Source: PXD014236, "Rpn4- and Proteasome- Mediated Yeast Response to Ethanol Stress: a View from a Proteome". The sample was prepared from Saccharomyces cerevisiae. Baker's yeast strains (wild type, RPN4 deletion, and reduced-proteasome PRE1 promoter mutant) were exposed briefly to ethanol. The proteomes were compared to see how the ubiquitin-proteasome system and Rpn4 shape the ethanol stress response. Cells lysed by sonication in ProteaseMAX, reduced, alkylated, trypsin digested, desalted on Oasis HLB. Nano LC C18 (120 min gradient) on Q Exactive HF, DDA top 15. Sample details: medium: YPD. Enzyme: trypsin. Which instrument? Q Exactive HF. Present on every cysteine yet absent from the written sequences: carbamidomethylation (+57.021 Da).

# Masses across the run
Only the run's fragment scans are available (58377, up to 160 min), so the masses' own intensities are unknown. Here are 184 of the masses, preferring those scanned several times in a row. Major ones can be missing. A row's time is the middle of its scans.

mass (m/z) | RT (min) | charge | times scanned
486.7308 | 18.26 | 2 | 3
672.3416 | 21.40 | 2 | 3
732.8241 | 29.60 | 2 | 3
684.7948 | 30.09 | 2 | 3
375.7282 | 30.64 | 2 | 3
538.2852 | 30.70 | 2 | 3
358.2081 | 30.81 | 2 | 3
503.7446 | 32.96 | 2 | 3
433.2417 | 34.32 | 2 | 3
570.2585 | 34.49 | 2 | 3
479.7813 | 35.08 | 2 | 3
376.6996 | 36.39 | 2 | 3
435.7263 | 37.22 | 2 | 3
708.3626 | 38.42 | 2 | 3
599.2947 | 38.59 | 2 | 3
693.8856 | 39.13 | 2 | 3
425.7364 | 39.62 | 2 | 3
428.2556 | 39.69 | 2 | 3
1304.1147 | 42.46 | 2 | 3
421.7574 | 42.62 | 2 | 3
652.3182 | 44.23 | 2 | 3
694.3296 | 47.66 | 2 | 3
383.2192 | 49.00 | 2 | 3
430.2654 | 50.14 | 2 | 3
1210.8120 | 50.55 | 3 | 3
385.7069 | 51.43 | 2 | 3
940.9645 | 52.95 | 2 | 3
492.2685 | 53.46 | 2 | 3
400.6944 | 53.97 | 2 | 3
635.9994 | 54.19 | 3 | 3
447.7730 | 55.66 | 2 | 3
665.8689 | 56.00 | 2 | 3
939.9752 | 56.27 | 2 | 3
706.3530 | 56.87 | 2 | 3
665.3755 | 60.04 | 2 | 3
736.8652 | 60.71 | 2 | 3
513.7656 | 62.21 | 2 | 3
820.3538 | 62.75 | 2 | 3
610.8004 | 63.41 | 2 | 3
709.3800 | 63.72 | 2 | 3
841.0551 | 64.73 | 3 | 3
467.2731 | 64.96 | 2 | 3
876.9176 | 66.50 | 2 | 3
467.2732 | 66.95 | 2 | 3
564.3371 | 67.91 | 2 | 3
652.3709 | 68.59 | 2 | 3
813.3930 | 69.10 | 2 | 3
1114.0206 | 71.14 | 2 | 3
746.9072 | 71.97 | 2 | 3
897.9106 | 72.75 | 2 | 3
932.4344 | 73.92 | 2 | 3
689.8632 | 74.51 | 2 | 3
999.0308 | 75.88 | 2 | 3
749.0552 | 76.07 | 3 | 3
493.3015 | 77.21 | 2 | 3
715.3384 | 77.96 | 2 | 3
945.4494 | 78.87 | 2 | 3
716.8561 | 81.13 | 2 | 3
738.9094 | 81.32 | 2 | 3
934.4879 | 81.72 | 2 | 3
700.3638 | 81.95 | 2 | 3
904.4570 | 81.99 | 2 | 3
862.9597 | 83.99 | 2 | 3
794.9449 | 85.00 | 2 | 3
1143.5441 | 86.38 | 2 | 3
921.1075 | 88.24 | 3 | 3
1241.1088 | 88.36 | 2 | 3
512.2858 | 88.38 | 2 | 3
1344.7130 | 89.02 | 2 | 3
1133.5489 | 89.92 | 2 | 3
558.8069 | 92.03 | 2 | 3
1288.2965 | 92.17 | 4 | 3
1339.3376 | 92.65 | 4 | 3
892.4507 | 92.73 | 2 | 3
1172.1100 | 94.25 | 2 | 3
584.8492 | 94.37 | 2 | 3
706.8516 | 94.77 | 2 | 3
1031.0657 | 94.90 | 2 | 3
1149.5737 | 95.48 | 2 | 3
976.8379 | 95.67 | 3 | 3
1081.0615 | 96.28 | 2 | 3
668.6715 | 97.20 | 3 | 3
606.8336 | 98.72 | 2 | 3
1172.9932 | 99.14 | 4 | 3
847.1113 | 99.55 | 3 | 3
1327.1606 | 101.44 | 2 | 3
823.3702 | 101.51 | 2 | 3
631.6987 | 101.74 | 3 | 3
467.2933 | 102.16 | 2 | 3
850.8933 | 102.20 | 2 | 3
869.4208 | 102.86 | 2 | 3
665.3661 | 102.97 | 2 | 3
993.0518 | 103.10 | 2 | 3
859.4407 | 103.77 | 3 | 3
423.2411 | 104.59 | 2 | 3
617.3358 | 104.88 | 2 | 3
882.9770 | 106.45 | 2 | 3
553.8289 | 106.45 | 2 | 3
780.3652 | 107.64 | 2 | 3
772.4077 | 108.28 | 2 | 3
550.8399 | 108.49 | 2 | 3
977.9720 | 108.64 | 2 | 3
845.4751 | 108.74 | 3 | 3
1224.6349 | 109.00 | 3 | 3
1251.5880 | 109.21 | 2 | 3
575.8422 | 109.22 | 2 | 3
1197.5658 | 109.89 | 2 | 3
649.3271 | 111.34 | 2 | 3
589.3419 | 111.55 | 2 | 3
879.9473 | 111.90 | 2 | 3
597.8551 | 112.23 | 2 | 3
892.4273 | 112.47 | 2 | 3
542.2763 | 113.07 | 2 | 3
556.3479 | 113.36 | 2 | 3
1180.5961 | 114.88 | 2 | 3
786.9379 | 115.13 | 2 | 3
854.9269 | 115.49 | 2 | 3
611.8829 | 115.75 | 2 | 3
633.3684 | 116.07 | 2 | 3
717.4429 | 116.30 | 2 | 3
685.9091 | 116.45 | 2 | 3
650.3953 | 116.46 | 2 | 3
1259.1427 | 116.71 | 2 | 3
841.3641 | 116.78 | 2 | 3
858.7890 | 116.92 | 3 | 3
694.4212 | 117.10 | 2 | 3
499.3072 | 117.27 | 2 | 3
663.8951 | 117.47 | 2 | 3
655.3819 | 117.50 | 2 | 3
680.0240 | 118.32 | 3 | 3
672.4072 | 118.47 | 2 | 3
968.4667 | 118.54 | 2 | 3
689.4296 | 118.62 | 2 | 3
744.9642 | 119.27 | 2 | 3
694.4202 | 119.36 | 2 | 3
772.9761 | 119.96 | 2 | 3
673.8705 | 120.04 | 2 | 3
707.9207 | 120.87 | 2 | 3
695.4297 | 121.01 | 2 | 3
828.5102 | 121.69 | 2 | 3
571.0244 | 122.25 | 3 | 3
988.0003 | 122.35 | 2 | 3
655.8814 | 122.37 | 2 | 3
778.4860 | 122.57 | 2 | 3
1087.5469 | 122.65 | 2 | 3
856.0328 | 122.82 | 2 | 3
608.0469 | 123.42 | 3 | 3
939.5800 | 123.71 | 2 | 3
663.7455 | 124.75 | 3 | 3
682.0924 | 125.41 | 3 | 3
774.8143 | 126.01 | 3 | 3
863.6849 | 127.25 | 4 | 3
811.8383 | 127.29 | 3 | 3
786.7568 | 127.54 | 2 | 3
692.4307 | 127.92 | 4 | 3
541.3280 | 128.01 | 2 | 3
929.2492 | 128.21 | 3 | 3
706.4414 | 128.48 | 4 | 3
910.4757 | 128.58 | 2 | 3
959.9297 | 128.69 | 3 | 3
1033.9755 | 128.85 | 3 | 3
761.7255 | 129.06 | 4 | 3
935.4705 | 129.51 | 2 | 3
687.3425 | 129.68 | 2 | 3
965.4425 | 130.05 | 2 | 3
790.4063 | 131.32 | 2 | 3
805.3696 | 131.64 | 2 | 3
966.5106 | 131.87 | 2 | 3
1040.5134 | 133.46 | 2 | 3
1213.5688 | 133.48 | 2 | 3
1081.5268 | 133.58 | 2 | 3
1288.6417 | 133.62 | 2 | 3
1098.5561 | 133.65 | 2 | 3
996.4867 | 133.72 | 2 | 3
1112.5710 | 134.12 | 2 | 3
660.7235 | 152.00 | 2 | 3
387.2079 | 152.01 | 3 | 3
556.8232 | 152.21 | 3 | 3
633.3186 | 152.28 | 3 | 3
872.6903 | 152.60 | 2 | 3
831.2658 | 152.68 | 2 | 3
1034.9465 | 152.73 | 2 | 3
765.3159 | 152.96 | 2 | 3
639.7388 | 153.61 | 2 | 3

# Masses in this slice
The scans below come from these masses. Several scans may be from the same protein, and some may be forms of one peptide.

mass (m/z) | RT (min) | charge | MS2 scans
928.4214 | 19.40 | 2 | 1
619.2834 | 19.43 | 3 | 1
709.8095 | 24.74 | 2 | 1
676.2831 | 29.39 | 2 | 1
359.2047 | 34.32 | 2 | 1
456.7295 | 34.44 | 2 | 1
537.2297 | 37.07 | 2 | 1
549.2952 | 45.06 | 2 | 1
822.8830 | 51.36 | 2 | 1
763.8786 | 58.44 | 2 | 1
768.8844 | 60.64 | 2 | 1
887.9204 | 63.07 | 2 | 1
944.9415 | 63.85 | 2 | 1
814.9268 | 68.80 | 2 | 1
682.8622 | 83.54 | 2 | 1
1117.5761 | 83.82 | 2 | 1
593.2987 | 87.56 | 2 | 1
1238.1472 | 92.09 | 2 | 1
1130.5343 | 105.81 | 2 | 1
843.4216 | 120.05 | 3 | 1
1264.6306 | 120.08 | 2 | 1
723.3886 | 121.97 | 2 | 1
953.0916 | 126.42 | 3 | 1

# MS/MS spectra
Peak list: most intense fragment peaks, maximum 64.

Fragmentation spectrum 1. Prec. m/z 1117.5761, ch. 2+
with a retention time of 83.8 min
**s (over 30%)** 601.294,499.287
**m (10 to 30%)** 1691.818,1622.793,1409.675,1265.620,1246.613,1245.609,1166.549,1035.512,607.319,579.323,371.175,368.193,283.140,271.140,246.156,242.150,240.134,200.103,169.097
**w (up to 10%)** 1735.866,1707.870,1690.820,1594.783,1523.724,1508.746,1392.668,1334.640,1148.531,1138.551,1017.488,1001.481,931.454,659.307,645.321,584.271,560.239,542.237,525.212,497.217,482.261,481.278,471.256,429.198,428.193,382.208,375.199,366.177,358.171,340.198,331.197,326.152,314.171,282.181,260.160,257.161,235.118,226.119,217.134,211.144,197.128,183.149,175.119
What each peak is: {"y2 +QL": 260.160, "y3 +A": 331.197, "y5 +PA": 499.287, "b2 +LQ": 242.150, "b5 +VEH": 607.319, "b9": 1035.512, "b10 +M": 1166.549, "b11 +V": 1265.620, "b13 +SG": 1409.675, "b14 +V": 1508.746, "b15 +N": 1622.793, "b16 +L": 1735.866, "y3-NH3": 314.171, "y5-NH3": 482.261, "b10-H2O": 1148.531, "b12-H2O": 1334.640, "a5": 579.323, "a10": 1138.551, "a15": 1594.783, "a16": 1707.870, "PAA internal": 240.134, "GVN internal": 271.140, "LPA internal": 282.181, "SGVN internal": 358.171, "VEH internal": 366.177, "PAAQ internal": 368.193, "PTTE internal": 429.198, "PTTEM internal": 560.239, "PTTEMV internal": 659.307}
Candidates, best first:
#1 LQVEHPTTEMVSGVNLPAAQL (very strong)

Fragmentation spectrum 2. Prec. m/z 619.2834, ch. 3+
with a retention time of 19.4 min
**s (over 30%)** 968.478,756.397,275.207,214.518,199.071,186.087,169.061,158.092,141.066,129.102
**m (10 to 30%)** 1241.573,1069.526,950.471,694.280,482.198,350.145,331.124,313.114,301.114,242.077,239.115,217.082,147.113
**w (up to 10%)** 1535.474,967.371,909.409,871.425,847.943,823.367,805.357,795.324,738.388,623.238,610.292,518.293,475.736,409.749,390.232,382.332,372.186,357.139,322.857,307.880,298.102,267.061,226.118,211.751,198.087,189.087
What each peak is: {"y1 +K": 147.113, "y2 +K": 275.207, "y3 +D": 390.232, "y4 +Q": 518.293, "y6 +HT": 756.397, "y7 +D": 871.425, "y8 +P": 968.478, "y9 +T": 1069.526, "y11 +GD": 1241.573, "b2 +NA": 186.087, "b3 +D": 301.114, "y1-H2O": 129.102, "y6-H2O": 738.388, "y8-H2O": 950.471, "y8-H2O++": 475.736, "b2-NH3": 169.061, "a2": 158.092, "DT-CO internal": 189.087, "DT-H2O internal": 199.071, "DT internal": 217.082, "HT internal": 239.115, "DTN-H2O internal": 313.114, "DTN internal": 331.124, "PDH internal": 350.145, "QDK internal": 372.186, "DHTQ internal": 482.198, "PDHTQD internal": 694.280}
Candidates, best first:
#1 NADTNVGDTPDHTQDKK (very strong)

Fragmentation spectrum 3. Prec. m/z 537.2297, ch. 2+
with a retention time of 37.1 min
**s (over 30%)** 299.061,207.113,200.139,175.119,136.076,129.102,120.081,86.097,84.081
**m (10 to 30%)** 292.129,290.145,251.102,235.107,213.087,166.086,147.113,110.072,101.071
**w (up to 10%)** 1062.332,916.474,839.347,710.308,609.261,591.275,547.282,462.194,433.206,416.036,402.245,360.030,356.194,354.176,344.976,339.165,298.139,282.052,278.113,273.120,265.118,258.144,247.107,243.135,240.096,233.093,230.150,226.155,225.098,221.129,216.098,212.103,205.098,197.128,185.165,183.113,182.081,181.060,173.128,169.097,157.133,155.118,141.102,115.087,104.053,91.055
What each peak is: {"y1 +R": 175.119, "y2 +D": 290.145, "y4 +GD": 462.194, "y5 +F": 609.261, "y6 +T": 710.308, "y7 +E": 839.347, "b2 +AY": 235.107, "y2-NH3": 273.120, "a2": 207.113, "imm(F)": 120.081, "imm(Y)": 136.076}
Candidates, best first:
#1 AYETFGDDR (moderate)

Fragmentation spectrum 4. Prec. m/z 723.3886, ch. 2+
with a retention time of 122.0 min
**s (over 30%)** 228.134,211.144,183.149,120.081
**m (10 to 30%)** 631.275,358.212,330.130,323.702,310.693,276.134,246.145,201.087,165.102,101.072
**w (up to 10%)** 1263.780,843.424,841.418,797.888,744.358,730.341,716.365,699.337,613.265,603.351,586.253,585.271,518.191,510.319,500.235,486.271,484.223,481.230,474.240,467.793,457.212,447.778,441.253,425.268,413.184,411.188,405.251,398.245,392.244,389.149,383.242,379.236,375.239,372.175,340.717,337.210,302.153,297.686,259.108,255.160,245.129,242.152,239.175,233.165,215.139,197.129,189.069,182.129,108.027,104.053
What each peak is: {"y2 +QV": 246.145, "y5 +PLF": 603.351, "b3 +IGM": 302.153, "b6 +AEE": 631.275, "b7 +I": 744.358, "b8 +V": 843.424, "y2-H2O": 228.134, "b5-H2O": 484.223, "b6-H2O": 613.265, "a7": 716.365, "AEE internal": 330.130, "PLF internal": 358.212, "EEI internal": 372.175, "GMAE internal": 389.149, "PLFQ internal": 486.271, "imm(Q)": 101.072, "imm(M)": 104.053, "imm(F)": 120.081}
Candidates, best first:
#1 IGMAEEIVPLFQV (moderate)

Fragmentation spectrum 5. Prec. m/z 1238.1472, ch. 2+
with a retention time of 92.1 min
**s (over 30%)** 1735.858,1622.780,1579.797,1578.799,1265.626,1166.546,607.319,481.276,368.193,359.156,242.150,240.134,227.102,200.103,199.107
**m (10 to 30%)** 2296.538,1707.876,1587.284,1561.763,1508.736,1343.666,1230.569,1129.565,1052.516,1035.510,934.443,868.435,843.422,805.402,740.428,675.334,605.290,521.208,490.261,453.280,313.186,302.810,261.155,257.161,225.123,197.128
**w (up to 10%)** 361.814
Against scan 1, this peptide measures about 241.14 Da heavier. The peaks in common include that scan's b2, b5, b9, b10, b11, b14, b15 and b16. Moved by the same mass: scan 1's y5 to 740.428 (y7 here).
What each peak is: {"y7": 740.428, "b2 +LQ": 242.150, "b5 +VEH": 607.319, "b9": 1035.510, "b10 +M": 1166.546, "b11 +V": 1265.626, "b14 +SGV": 1508.736, "b15 +N": 1622.780, "b16 +L": 1735.858, "b16++": 868.435, "b2-NH3": 225.123, "a16": 1707.876, "PAA internal": 240.134, "AQL internal": 313.186, "PAAQ internal": 368.193, "PAAQL internal": 481.276}
Candidates, best first:
#1 LQVEHPTTEMVSGVNLPAAQLQI (strong)

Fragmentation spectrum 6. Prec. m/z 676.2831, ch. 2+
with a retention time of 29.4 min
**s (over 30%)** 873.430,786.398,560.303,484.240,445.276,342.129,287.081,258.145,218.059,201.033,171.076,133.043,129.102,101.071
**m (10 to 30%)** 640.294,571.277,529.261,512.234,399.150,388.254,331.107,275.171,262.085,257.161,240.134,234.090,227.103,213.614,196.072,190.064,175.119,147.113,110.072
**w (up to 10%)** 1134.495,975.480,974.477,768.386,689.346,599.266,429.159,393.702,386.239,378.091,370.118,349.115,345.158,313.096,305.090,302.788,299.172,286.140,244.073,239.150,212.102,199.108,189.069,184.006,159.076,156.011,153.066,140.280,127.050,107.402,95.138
What each peak is: {"y1 +K": 147.113, "y2 +Q": 275.171, "y3 +L": 388.254, "y4 +G": 445.276, "y5 +D": 560.303, "y6 +E": 689.346, "y7 +P": 786.398, "y7++": 393.702, "y8 +S": 873.430, "y9 +T": 974.477, "b2 +GC": 218.059, "b3 +C": 378.091, "y1-H2O": 129.102, "y2-H2O": 257.161, "y2-NH3": 258.145, "y7-H2O": 768.386, "a2": 190.064, "TSP internal": 286.140, "GLQ internal": 299.172, "CTS-H2O internal": 331.107, "PED internal": 342.129, "CTS internal": 349.115, "PEDG internal": 399.150, "SPED internal": 429.159, "PEDGL internal": 512.234, "PEDGLQ internal": 640.294, "imm(Q)": 101.071, "imm(C(cam))": 133.043}
Candidates, best first:
#1 GCCTSPEDGLQK (very strong)

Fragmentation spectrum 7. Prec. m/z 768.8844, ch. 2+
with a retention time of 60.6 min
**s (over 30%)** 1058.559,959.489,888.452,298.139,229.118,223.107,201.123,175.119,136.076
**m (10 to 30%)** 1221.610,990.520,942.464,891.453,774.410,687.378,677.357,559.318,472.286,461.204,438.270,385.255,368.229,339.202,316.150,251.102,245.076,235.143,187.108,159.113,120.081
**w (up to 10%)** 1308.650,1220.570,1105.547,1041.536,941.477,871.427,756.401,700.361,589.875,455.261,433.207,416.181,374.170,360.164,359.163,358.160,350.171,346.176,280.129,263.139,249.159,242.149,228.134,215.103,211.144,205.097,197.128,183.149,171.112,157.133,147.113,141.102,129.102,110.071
What each peak is: {"y1 +R": 175.119, "y3 +PL": 385.255, "y4 +S": 472.286, "y5 +S": 559.318, "y6 +Q": 687.378, "y7 +S": 774.410, "y8 +N": 888.452, "y9 +A": 959.489, "y10 +V": 1058.559, "y11 +Y": 1221.610, "y12 +S": 1308.650, "b2 +DL": 229.118, "b3 +S": 316.150, "y3-NH3": 368.229, "y4-NH3": 455.261, "y7-H2O": 756.401, "y8-NH3": 871.427, "y9-H2O": 941.477, "y9-NH3": 942.464, "y10-NH3": 1041.536, "b3-H2O": 298.139, "b4-H2O": 461.204, "a2": 201.123, "VA internal": 171.112, "PL-CO internal": 183.149, "PL internal": 211.144, "SY-CO internal": 223.107, "YV-CO internal": 235.143, "SY internal": 251.102, "YV internal": 263.139, "SYV internal": 350.171, "imm(Y)": 136.076}
Candidates, best first:
#1 DLSYVANSQSSPLR (very strong)

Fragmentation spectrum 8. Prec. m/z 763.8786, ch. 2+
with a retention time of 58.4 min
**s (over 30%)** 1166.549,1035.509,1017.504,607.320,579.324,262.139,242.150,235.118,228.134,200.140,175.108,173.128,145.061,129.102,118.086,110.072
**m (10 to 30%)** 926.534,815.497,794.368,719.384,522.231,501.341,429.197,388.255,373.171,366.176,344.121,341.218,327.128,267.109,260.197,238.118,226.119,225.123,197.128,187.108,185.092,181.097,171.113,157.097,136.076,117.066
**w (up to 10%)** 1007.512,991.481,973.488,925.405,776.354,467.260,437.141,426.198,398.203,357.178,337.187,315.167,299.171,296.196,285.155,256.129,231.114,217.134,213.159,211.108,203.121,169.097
Against scan 1, this peptide measures about 707.39 Da lighter. Recurring here: that scan's b2, b5, b9 and b10.
What each peak is: {"y1 +V": 118.086, "y2 +G": 175.108, "y3 +S": 262.139, "b2 +LQ": 242.150, "b3 +V": 341.218, "b5 +EH": 607.320, "b9": 1035.509, "b10 +M": 1166.549, "y2-H2O": 157.097, "b2-NH3": 225.123, "b9-H2O": 1017.504, "a5": 579.324, "a9": 1007.512, "QVE internal": 357.178, "VEH internal": 366.176, "PTTE internal": 429.197, "imm(H)": 110.072}
Candidates, best first:
#1 LQVEHPTTEMVSGV (very strong)

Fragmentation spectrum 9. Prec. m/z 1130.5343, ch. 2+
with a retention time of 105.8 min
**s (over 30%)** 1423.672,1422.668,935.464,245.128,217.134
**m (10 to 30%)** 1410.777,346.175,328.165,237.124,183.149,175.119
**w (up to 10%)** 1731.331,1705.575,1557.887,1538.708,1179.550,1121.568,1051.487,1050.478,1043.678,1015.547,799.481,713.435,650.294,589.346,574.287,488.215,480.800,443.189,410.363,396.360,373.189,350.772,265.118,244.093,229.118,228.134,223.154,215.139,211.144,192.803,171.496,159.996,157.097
What each peak is: {"y1 +R": 175.119, "y5": 650.294, "y9": 1050.478, "y12 +PFQ": 1422.668, "b2 +TY": 265.118, "b8": 935.464, "a2": 237.124, "PFT-H2O internal": 328.165, "PFT internal": 346.175, "PFQ internal": 373.189, "DPFQ internal": 488.215, "PFTLD internal": 574.287, "y12 iso1": 1423.672}
Candidates, best first:
#1 TYPFTLDPFQDTAISCIDR (strong)

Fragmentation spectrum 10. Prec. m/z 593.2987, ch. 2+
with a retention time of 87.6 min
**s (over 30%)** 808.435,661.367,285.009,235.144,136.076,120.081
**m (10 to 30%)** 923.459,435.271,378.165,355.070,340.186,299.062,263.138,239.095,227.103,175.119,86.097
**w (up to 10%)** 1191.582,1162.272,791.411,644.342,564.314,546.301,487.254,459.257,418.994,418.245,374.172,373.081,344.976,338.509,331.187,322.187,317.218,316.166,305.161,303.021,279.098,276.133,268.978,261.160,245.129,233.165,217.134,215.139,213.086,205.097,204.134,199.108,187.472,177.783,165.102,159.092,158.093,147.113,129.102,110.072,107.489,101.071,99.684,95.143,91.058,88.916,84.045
What each peak is: {"y1 +R": 175.119, "y2 +F": 322.187, "y3 +L": 435.271, "y4 +E": 564.314, "y5 +P": 661.367, "y5++": 331.187, "y6 +F": 808.435, "y7 +D": 923.459, "b2 +VY": 263.138, "b3 +D": 378.165, "y1-NH3": 158.093, "y2-NH3": 305.161, "y3-NH3": 418.245, "y4-H2O": 546.301, "y5-NH3": 644.342, "y6-NH3": 791.411, "b2-H2O": 245.129, "a2": 235.144, "PE-CO internal": 199.108, "PE internal": 227.103, "LF-CO internal": 233.165, "LF internal": 261.160, "YD internal": 279.098, "PEL internal": 340.186, "FPE internal": 374.172, "FPEL internal": 487.254, "imm(E-H2O)": 84.045, "imm(L/I)": 86.097, "imm(F)": 120.081, "imm(Y)": 136.076}
Candidates, best first:
#1 VYDFPELFR (very strong)

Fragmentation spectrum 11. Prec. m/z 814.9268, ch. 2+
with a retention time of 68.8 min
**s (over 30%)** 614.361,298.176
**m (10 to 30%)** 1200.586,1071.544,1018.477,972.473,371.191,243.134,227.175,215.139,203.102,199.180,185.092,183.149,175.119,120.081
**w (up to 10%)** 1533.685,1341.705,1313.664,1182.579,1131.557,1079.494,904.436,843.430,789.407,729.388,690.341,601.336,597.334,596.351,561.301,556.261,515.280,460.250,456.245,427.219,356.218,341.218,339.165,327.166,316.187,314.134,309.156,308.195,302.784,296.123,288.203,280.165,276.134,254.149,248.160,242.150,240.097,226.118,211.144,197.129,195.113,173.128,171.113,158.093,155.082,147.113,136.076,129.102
What each peak is: {"y1 +R": 175.119, "y2 +L": 288.203, "y5 +PTQ": 614.361, "y6 +D": 729.388, "y7 +N": 843.430, "y8 +E": 972.473, "y9 +V": 1071.544, "y10 +E": 1200.586, "y11 +L": 1313.664, "b2 +TT": 203.102, "b3 +L": 316.187, "y1-NH3": 158.093, "y5-H2O": 596.351, "y5-NH3": 597.334, "y10-H2O": 1182.579, "b2-H2O": 185.092, "b3-H2O": 298.176, "TL-H2O internal": 197.129, "LL-CO internal": 199.180, "TL internal": 215.139, "LL internal": 227.175, "QL internal": 242.150, "LE internal": 243.134, "DPT-H2O internal": 296.123, "PTQ-H2O internal": 309.156, "DPT internal": 314.134, "PTQ internal": 327.166, "LLE internal": 356.218}
Candidates, best first:
#1 TTLLEVENDPTQLR (very strong)

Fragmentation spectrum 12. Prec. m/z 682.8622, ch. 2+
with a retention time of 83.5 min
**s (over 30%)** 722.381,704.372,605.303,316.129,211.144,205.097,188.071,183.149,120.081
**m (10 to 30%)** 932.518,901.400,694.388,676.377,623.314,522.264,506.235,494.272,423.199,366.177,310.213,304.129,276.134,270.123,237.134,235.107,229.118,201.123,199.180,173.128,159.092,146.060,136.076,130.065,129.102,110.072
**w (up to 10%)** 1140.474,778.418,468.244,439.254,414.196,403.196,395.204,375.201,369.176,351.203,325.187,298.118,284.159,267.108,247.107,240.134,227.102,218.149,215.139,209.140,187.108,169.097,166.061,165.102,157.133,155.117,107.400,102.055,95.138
What each peak is: {"y1 +W": 205.097, "b2 +VH": 237.134, "b3 +E": 366.177, "b4 +G": 423.199, "b5 +V": 522.264, "b6 +T": 623.314, "b7 +V": 722.381, "b9 +PI": 932.518, "y2-H2O": 316.129, "b6-H2O": 605.303, "b7-H2O": 704.372, "a2": 209.140, "a4": 395.204, "a5": 494.272, "a7": 694.388, "VPI internal": 310.213, "PIVE internal": 439.254, "imm(E)": 102.055, "imm(H)": 110.072, "imm(W)": 159.092}
Candidates, best first:
#1 VHEGVTVPIVEW (very strong)

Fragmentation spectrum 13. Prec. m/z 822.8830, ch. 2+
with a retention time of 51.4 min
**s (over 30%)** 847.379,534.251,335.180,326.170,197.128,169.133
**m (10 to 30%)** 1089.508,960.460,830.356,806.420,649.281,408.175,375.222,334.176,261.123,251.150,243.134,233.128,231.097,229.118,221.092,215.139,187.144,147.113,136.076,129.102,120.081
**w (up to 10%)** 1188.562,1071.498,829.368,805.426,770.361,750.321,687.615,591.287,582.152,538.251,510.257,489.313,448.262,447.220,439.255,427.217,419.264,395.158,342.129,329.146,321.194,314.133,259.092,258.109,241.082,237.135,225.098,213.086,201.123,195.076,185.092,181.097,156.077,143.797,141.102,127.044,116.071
What each peak is: {"y1 +K": 147.113, "y4 +NGE": 447.220, "y5 +S": 534.251, "y6 +D": 649.281, "y7 +T": 750.321, "y8 +P": 847.379, "y9 +L": 960.460, "y10 +E": 1089.508, "y11 +V": 1188.562, "b2 +EE": 259.092, "y1-H2O": 129.102, "y8-H2O": 829.368, "y8-NH3": 830.356, "y10-H2O": 1071.498, "b2-H2O": 241.082, "b3-H2O": 342.129, "b5-H2O": 538.251, "a2": 231.097, "PTD internal": 314.133, "PVE internal": 326.170, "ETPV internal": 427.217, "PVEL internal": 439.255}
Candidates, best first:
#1 EETPVELPTDSNGEK (very strong)

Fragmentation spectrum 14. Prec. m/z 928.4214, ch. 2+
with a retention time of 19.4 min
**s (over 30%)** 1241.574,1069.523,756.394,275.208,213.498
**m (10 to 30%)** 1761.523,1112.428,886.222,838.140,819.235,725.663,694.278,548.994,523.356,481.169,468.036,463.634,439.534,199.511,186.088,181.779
Same neutral mass as scan 2, in a different charge state and at about the same time. The peaks in common include scan 2's b2, y2, y6, y9 and y11.
What each peak is: {"y2 +KK": 275.208, "y6": 756.394, "y9 +TPD": 1069.523, "y11 +GD": 1241.574, "b2 +NA": 186.088, "PDHTQD internal": 694.278}
Candidates, best first:
#1 NADTNVGDTPDHTQDKK (strong)

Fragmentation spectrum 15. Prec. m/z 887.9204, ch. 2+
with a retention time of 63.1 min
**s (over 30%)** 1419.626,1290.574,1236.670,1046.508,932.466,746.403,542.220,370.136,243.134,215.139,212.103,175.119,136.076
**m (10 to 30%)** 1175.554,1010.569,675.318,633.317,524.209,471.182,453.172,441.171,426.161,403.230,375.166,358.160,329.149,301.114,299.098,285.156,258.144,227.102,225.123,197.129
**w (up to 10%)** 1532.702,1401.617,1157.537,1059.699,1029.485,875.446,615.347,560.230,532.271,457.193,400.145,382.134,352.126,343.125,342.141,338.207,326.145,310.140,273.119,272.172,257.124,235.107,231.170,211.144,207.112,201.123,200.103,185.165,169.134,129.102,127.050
What each peak is: {"y1 +R": 175.119, "y3 +VE": 403.230, "y4 +E": 532.271, "y5 +T": 633.317, "y6 +L": 746.403, "y7 +E": 875.446, "y8 +G": 932.466, "y9 +N": 1046.508, "y10 +E": 1175.554, "y11 +D": 1290.574, "y12 +E": 1419.626, "y13 +I": 1532.702, "b2 +EL": 243.134, "y9-NH3": 1029.485, "y10-H2O": 1157.537, "y12-H2O": 1401.617, "b2-H2O": 225.123, "b3-H2O": 338.207, "a2": 215.139, "ENG internal": 301.114, "IED internal": 358.160}
Candidates, best first:
#1 ELIEDENGELTEVER (very strong)

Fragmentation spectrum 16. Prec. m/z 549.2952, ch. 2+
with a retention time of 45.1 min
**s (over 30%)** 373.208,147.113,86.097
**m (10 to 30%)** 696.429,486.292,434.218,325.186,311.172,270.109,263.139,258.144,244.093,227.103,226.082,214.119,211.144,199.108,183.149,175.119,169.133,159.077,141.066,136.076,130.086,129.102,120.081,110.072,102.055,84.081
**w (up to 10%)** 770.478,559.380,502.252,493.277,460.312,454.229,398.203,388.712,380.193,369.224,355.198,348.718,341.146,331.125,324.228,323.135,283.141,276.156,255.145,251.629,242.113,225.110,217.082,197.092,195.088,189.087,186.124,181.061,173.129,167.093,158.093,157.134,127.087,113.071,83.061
What each peak is: {"y1 +K": 147.113, "y2 +E": 276.156, "y3 +P": 373.208, "y4 +L": 486.292, "y6 +PL": 696.429, "y6++": 348.718, "b2 +AS": 159.077, "y1-H2O": 129.102, "y1-NH3": 130.086, "y2-H2O": 258.144, "y3-H2O": 355.198, "b2-H2O": 141.066, "b3-H2O": 270.109, "ENP-H2O internal": 323.135, "PLL internal": 324.228, "NPL internal": 325.186, "SEN internal": 331.125, "ENP internal": 341.146, "ENPL internal": 454.229, "imm(K-NH3)": 84.081, "imm(L/I)": 86.097, "imm(E)": 102.055}
Candidates, best first:
#1 ASENPLLPEK (very strong)

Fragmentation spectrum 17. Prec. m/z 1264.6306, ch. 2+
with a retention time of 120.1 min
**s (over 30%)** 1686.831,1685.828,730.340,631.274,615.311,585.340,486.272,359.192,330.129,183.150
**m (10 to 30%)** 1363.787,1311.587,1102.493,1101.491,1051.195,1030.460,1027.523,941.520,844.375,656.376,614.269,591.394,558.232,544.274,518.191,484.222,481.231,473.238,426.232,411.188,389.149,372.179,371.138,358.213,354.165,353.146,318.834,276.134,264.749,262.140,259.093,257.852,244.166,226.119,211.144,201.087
What each peak is: {"y2 +DK": 262.140, "y3 +P": 359.192, "y4 +N": 473.238, "y5 +A": 544.274, "y6 +A": 615.311, "y7 +D": 730.340, "y8 +N": 844.375, "y9 +W": 1030.460, "y10 +A": 1101.491, "y15": 1685.828, "b6": 631.274, "y12-NH3": 1311.587, "b5-H2O": 484.222, "AEE internal": 330.129, "EEI-H2O internal": 354.165, "PLF internal": 358.213, "EEI internal": 372.179, "GMAE internal": 389.149, "PLFQ internal": 486.272, "PLFQV internal": 585.340, "PLFQVA internal": 656.376, "y10 iso1": 1102.493, "y15 iso1": 1686.831}
Candidates, best first:
#1 IGMAEEIVPLFQVAWNDAANPDK (very strong)

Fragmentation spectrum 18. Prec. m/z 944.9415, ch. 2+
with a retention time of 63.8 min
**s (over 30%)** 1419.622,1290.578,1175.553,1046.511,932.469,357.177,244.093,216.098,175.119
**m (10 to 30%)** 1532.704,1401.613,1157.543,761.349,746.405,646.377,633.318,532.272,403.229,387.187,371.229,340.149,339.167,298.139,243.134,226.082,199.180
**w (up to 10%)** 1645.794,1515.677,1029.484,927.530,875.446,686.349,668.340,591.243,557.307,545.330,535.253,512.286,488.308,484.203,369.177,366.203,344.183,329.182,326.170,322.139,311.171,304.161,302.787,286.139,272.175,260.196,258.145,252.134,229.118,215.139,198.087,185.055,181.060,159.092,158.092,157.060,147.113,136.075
Against scan 15, the neutral mass is about 114.04 Da heavier. Shared peaks include that scan's y6, y7, y8, y9, y10, y11, y12 and y13. Shifted by that mass: that scan's b2 to 357.177 (b3 here).
What each peak is: {"y1 +R": 175.119, "y2 +E": 304.161, "y3 +V": 403.229, "y4 +E": 532.272, "y5 +T": 633.318, "y6 +L": 746.405, "y7 +E": 875.446, "y8 +G": 932.469, "y9 +N": 1046.511, "y10 +E": 1175.553, "y11 +D": 1290.578, "y12 +E": 1419.622, "y13 +I": 1532.704, "y14 +L": 1645.794, "b2 +NE": 244.093, "b3 +L": 357.177, "y1-NH3": 158.092, "y9-NH3": 1029.484, "y10-H2O": 1157.543, "y12-H2O": 1401.613, "y13-NH3": 1515.677, "b2-H2O": 226.082, "b3-H2O": 339.167, "b3-NH3": 340.149, "a2": 216.098, "a3": 329.182, "LT internal": 215.139, "EV internal": 229.118, "EL internal": 243.134, "ELT-H2O internal": 326.170, "ELT internal": 344.183}
Candidates, best first:
#1 NELIEDENGELTEVER (very strong)

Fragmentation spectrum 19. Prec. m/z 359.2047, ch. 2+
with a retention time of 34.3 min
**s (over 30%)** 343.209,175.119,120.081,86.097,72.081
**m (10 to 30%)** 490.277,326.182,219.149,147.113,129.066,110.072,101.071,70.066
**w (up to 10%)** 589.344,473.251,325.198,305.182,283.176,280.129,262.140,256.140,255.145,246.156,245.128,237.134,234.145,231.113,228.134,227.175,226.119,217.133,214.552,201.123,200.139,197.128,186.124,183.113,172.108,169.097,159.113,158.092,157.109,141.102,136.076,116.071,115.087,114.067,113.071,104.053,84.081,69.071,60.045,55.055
What each peak is: {"y1 +R": 175.119, "y2 +A": 246.156, "y3 +P": 343.209, "y4 +F": 490.277, "y5 +V": 589.344, "b2 +GA": 129.066, "b3 +V": 228.134, "y1-H2O": 157.109, "y1-NH3": 158.092, "y3-H2O": 325.198, "y3-NH3": 326.182, "y4-NH3": 473.251, "a2": 101.071, "a3": 200.139, "PA-CO internal": 141.102, "PA internal": 169.097, "FP-CO internal": 217.133, "FP internal": 245.128, "imm(P)": 70.066, "imm(V)": 72.081, "imm(F)": 120.081}
Candidates, best first:
#1 GAVFPAR (very strong)

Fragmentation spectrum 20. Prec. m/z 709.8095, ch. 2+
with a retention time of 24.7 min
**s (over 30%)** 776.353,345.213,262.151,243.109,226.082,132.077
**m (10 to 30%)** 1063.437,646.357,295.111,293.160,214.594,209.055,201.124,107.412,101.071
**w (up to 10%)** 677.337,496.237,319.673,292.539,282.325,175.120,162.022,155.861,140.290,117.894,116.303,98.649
What each peak is: {"y1 +R": 175.120, "y2 +S": 262.151, "y7": 776.353, "y10 +GDD": 1063.437, "b2 +NQ": 243.109, "b2-NH3": 226.082, "imm(Q)": 101.071}
Candidates, best first:
#1 NQIGDDPNSTDSR (strong)

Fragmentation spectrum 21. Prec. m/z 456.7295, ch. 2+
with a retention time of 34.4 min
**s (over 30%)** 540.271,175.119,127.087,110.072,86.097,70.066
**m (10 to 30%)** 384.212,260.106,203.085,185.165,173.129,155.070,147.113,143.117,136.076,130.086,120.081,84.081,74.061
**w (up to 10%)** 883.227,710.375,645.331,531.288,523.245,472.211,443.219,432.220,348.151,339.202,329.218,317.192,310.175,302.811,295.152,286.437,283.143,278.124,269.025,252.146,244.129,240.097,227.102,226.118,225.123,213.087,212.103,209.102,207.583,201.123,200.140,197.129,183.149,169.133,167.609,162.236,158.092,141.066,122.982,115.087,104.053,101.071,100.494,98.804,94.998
What each peak is: {"y1 +R": 175.119, "y3 +MH": 443.219, "y4 +P": 540.271, "y6 +GI": 710.375, "b2 +AM": 203.085, "b3 +G": 260.106, "y1-NH3": 158.092, "y2-NH3": 295.152, "y4-NH3": 523.245, "imm(P)": 70.066, "imm(L/I)": 86.097, "imm(M)": 104.053, "imm(H)": 110.072}
Candidates, best first:
#1 AMGIPMHR (strong)

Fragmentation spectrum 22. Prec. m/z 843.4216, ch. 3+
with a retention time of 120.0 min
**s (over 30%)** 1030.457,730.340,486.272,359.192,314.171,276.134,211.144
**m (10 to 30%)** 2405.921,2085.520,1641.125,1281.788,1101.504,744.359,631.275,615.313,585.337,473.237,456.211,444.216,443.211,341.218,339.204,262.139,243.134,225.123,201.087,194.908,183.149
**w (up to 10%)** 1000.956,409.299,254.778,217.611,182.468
Same neutral mass as scan 17, at another charge and at about the same time. Recurring here: that scan's b6, y2, y3, y4, y6, y7, y9 and y10.
What each peak is: {"y2 +DK": 262.139, "y3 +P": 359.192, "y4 +N": 473.237, "y6 +AA": 615.313, "y7 +D": 730.340, "y9 +WN": 1030.457, "y10 +A": 1101.504, "b6": 631.275, "b7 +I": 744.359, "y4-NH3": 456.211, "PL-CO internal": 183.149, "AE internal": 201.087, "PL internal": 211.144, "EI-H2O internal": 225.123, "EI internal": 243.134, "FQ internal": 276.134, "AEEI internal": 443.211, "PLFQ internal": 486.272, "PLFQV internal": 585.337}
Candidates, best first:
#1 IGMAEEIVPLFQVAWNDAANPDK (strong)

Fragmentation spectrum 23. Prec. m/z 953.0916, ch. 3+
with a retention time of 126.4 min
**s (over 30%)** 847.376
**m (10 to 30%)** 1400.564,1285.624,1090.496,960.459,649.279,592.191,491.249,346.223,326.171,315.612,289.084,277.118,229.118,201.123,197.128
Compared with scan 13, the neutral mass is about 1212.50 Da heavier. Shared peaks include scan 13's y6, y8 and y9.
What each peak is: {"y6": 649.279, "y8 +PT": 847.376, "y9 +L": 960.459, "y12 +PVE": 1285.624, "b2 +(ac)-MD": 289.084, "b5 +STD": 592.191, "PV internal": 197.128, "DL-CO internal": 201.123, "DL internal": 229.118, "FE internal": 277.118, "PVE internal": 326.171}
Candidates, best first:
#1 (ac)-MDSTDLFDVFEETPVELPTDSNGEK (strong)

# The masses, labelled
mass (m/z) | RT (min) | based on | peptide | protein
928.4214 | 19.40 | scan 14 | NADTNVGDTPDHTQDKK | MTR4
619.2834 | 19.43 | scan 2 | NADTNVGDTPDHTQDKK | MTR4
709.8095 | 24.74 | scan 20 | NQIGDDPNSTDSR | MTR4
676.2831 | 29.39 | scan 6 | GCCTSPEDGLQK | ACC1
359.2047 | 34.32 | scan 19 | GAVFPAR | ACC1
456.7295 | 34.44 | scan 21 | AMGIPMHR | ACC1
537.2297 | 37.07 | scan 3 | AYETFGDDR (uncertain) | ACC1, if the peptide is right
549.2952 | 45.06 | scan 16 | ASENPLLPEK | ACC1
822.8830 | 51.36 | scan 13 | EETPVELPTDSNGEK | MTR4
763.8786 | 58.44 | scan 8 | LQVEHPTTEMVSGV | ACC1
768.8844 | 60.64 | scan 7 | DLSYVANSQSSPLR | ACC1
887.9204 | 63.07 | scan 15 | ELIEDENGELTEVER | ACC1
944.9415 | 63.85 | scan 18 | NELIEDENGELTEVER | ACC1
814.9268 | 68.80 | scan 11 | TTLLEVENDPTQLR | ACC1
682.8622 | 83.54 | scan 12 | VHEGVTVPIVEW | ACC1
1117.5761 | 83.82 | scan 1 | LQVEHPTTEMVSGVNLPAAQL | ACC1
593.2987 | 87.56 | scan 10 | VYDFPELFR | ACC1
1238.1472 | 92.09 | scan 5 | LQVEHPTTEMVSGVNLPAAQLQI | ACC1
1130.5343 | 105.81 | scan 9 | TYPFTLDPFQDTAISCIDR | MTR4
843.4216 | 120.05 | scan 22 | IGMAEEIVPLFQVAWNDAANPDK | ACC1
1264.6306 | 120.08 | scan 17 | IGMAEEIVPLFQVAWNDAANPDK | ACC1
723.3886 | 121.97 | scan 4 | IGMAEEIVPLFQV (uncertain) | ACC1, if the peptide is right
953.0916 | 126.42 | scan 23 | (ac)-MDSTDLFDVFEETPVELPTDSNGEK | MTR4

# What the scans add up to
- Scans 1, 5, 6, 7, 8, 10, 11, 12, 15, 16, 17, 18, 19, 21 and 22: 14 peptides of Acetyl-CoA carboxylase (ACC1, Q00955). These scans cover residues 153-162, 230-241, 384-414, 691-704, 873-879, 1120-1131, 1160-1173, 1508-1516, 1540-1555 and 1629-1651 of its 2233 residues. Scans 3 and 4 may belong here too.
- Scans 2, 9, 13, 14, 20 and 23: 5 peptides of ATP-dependent RNA helicase DOB1 (MTR4, P47047). These scans cover residues 1-42, 145-163 and 362-374 of its 1073 residues.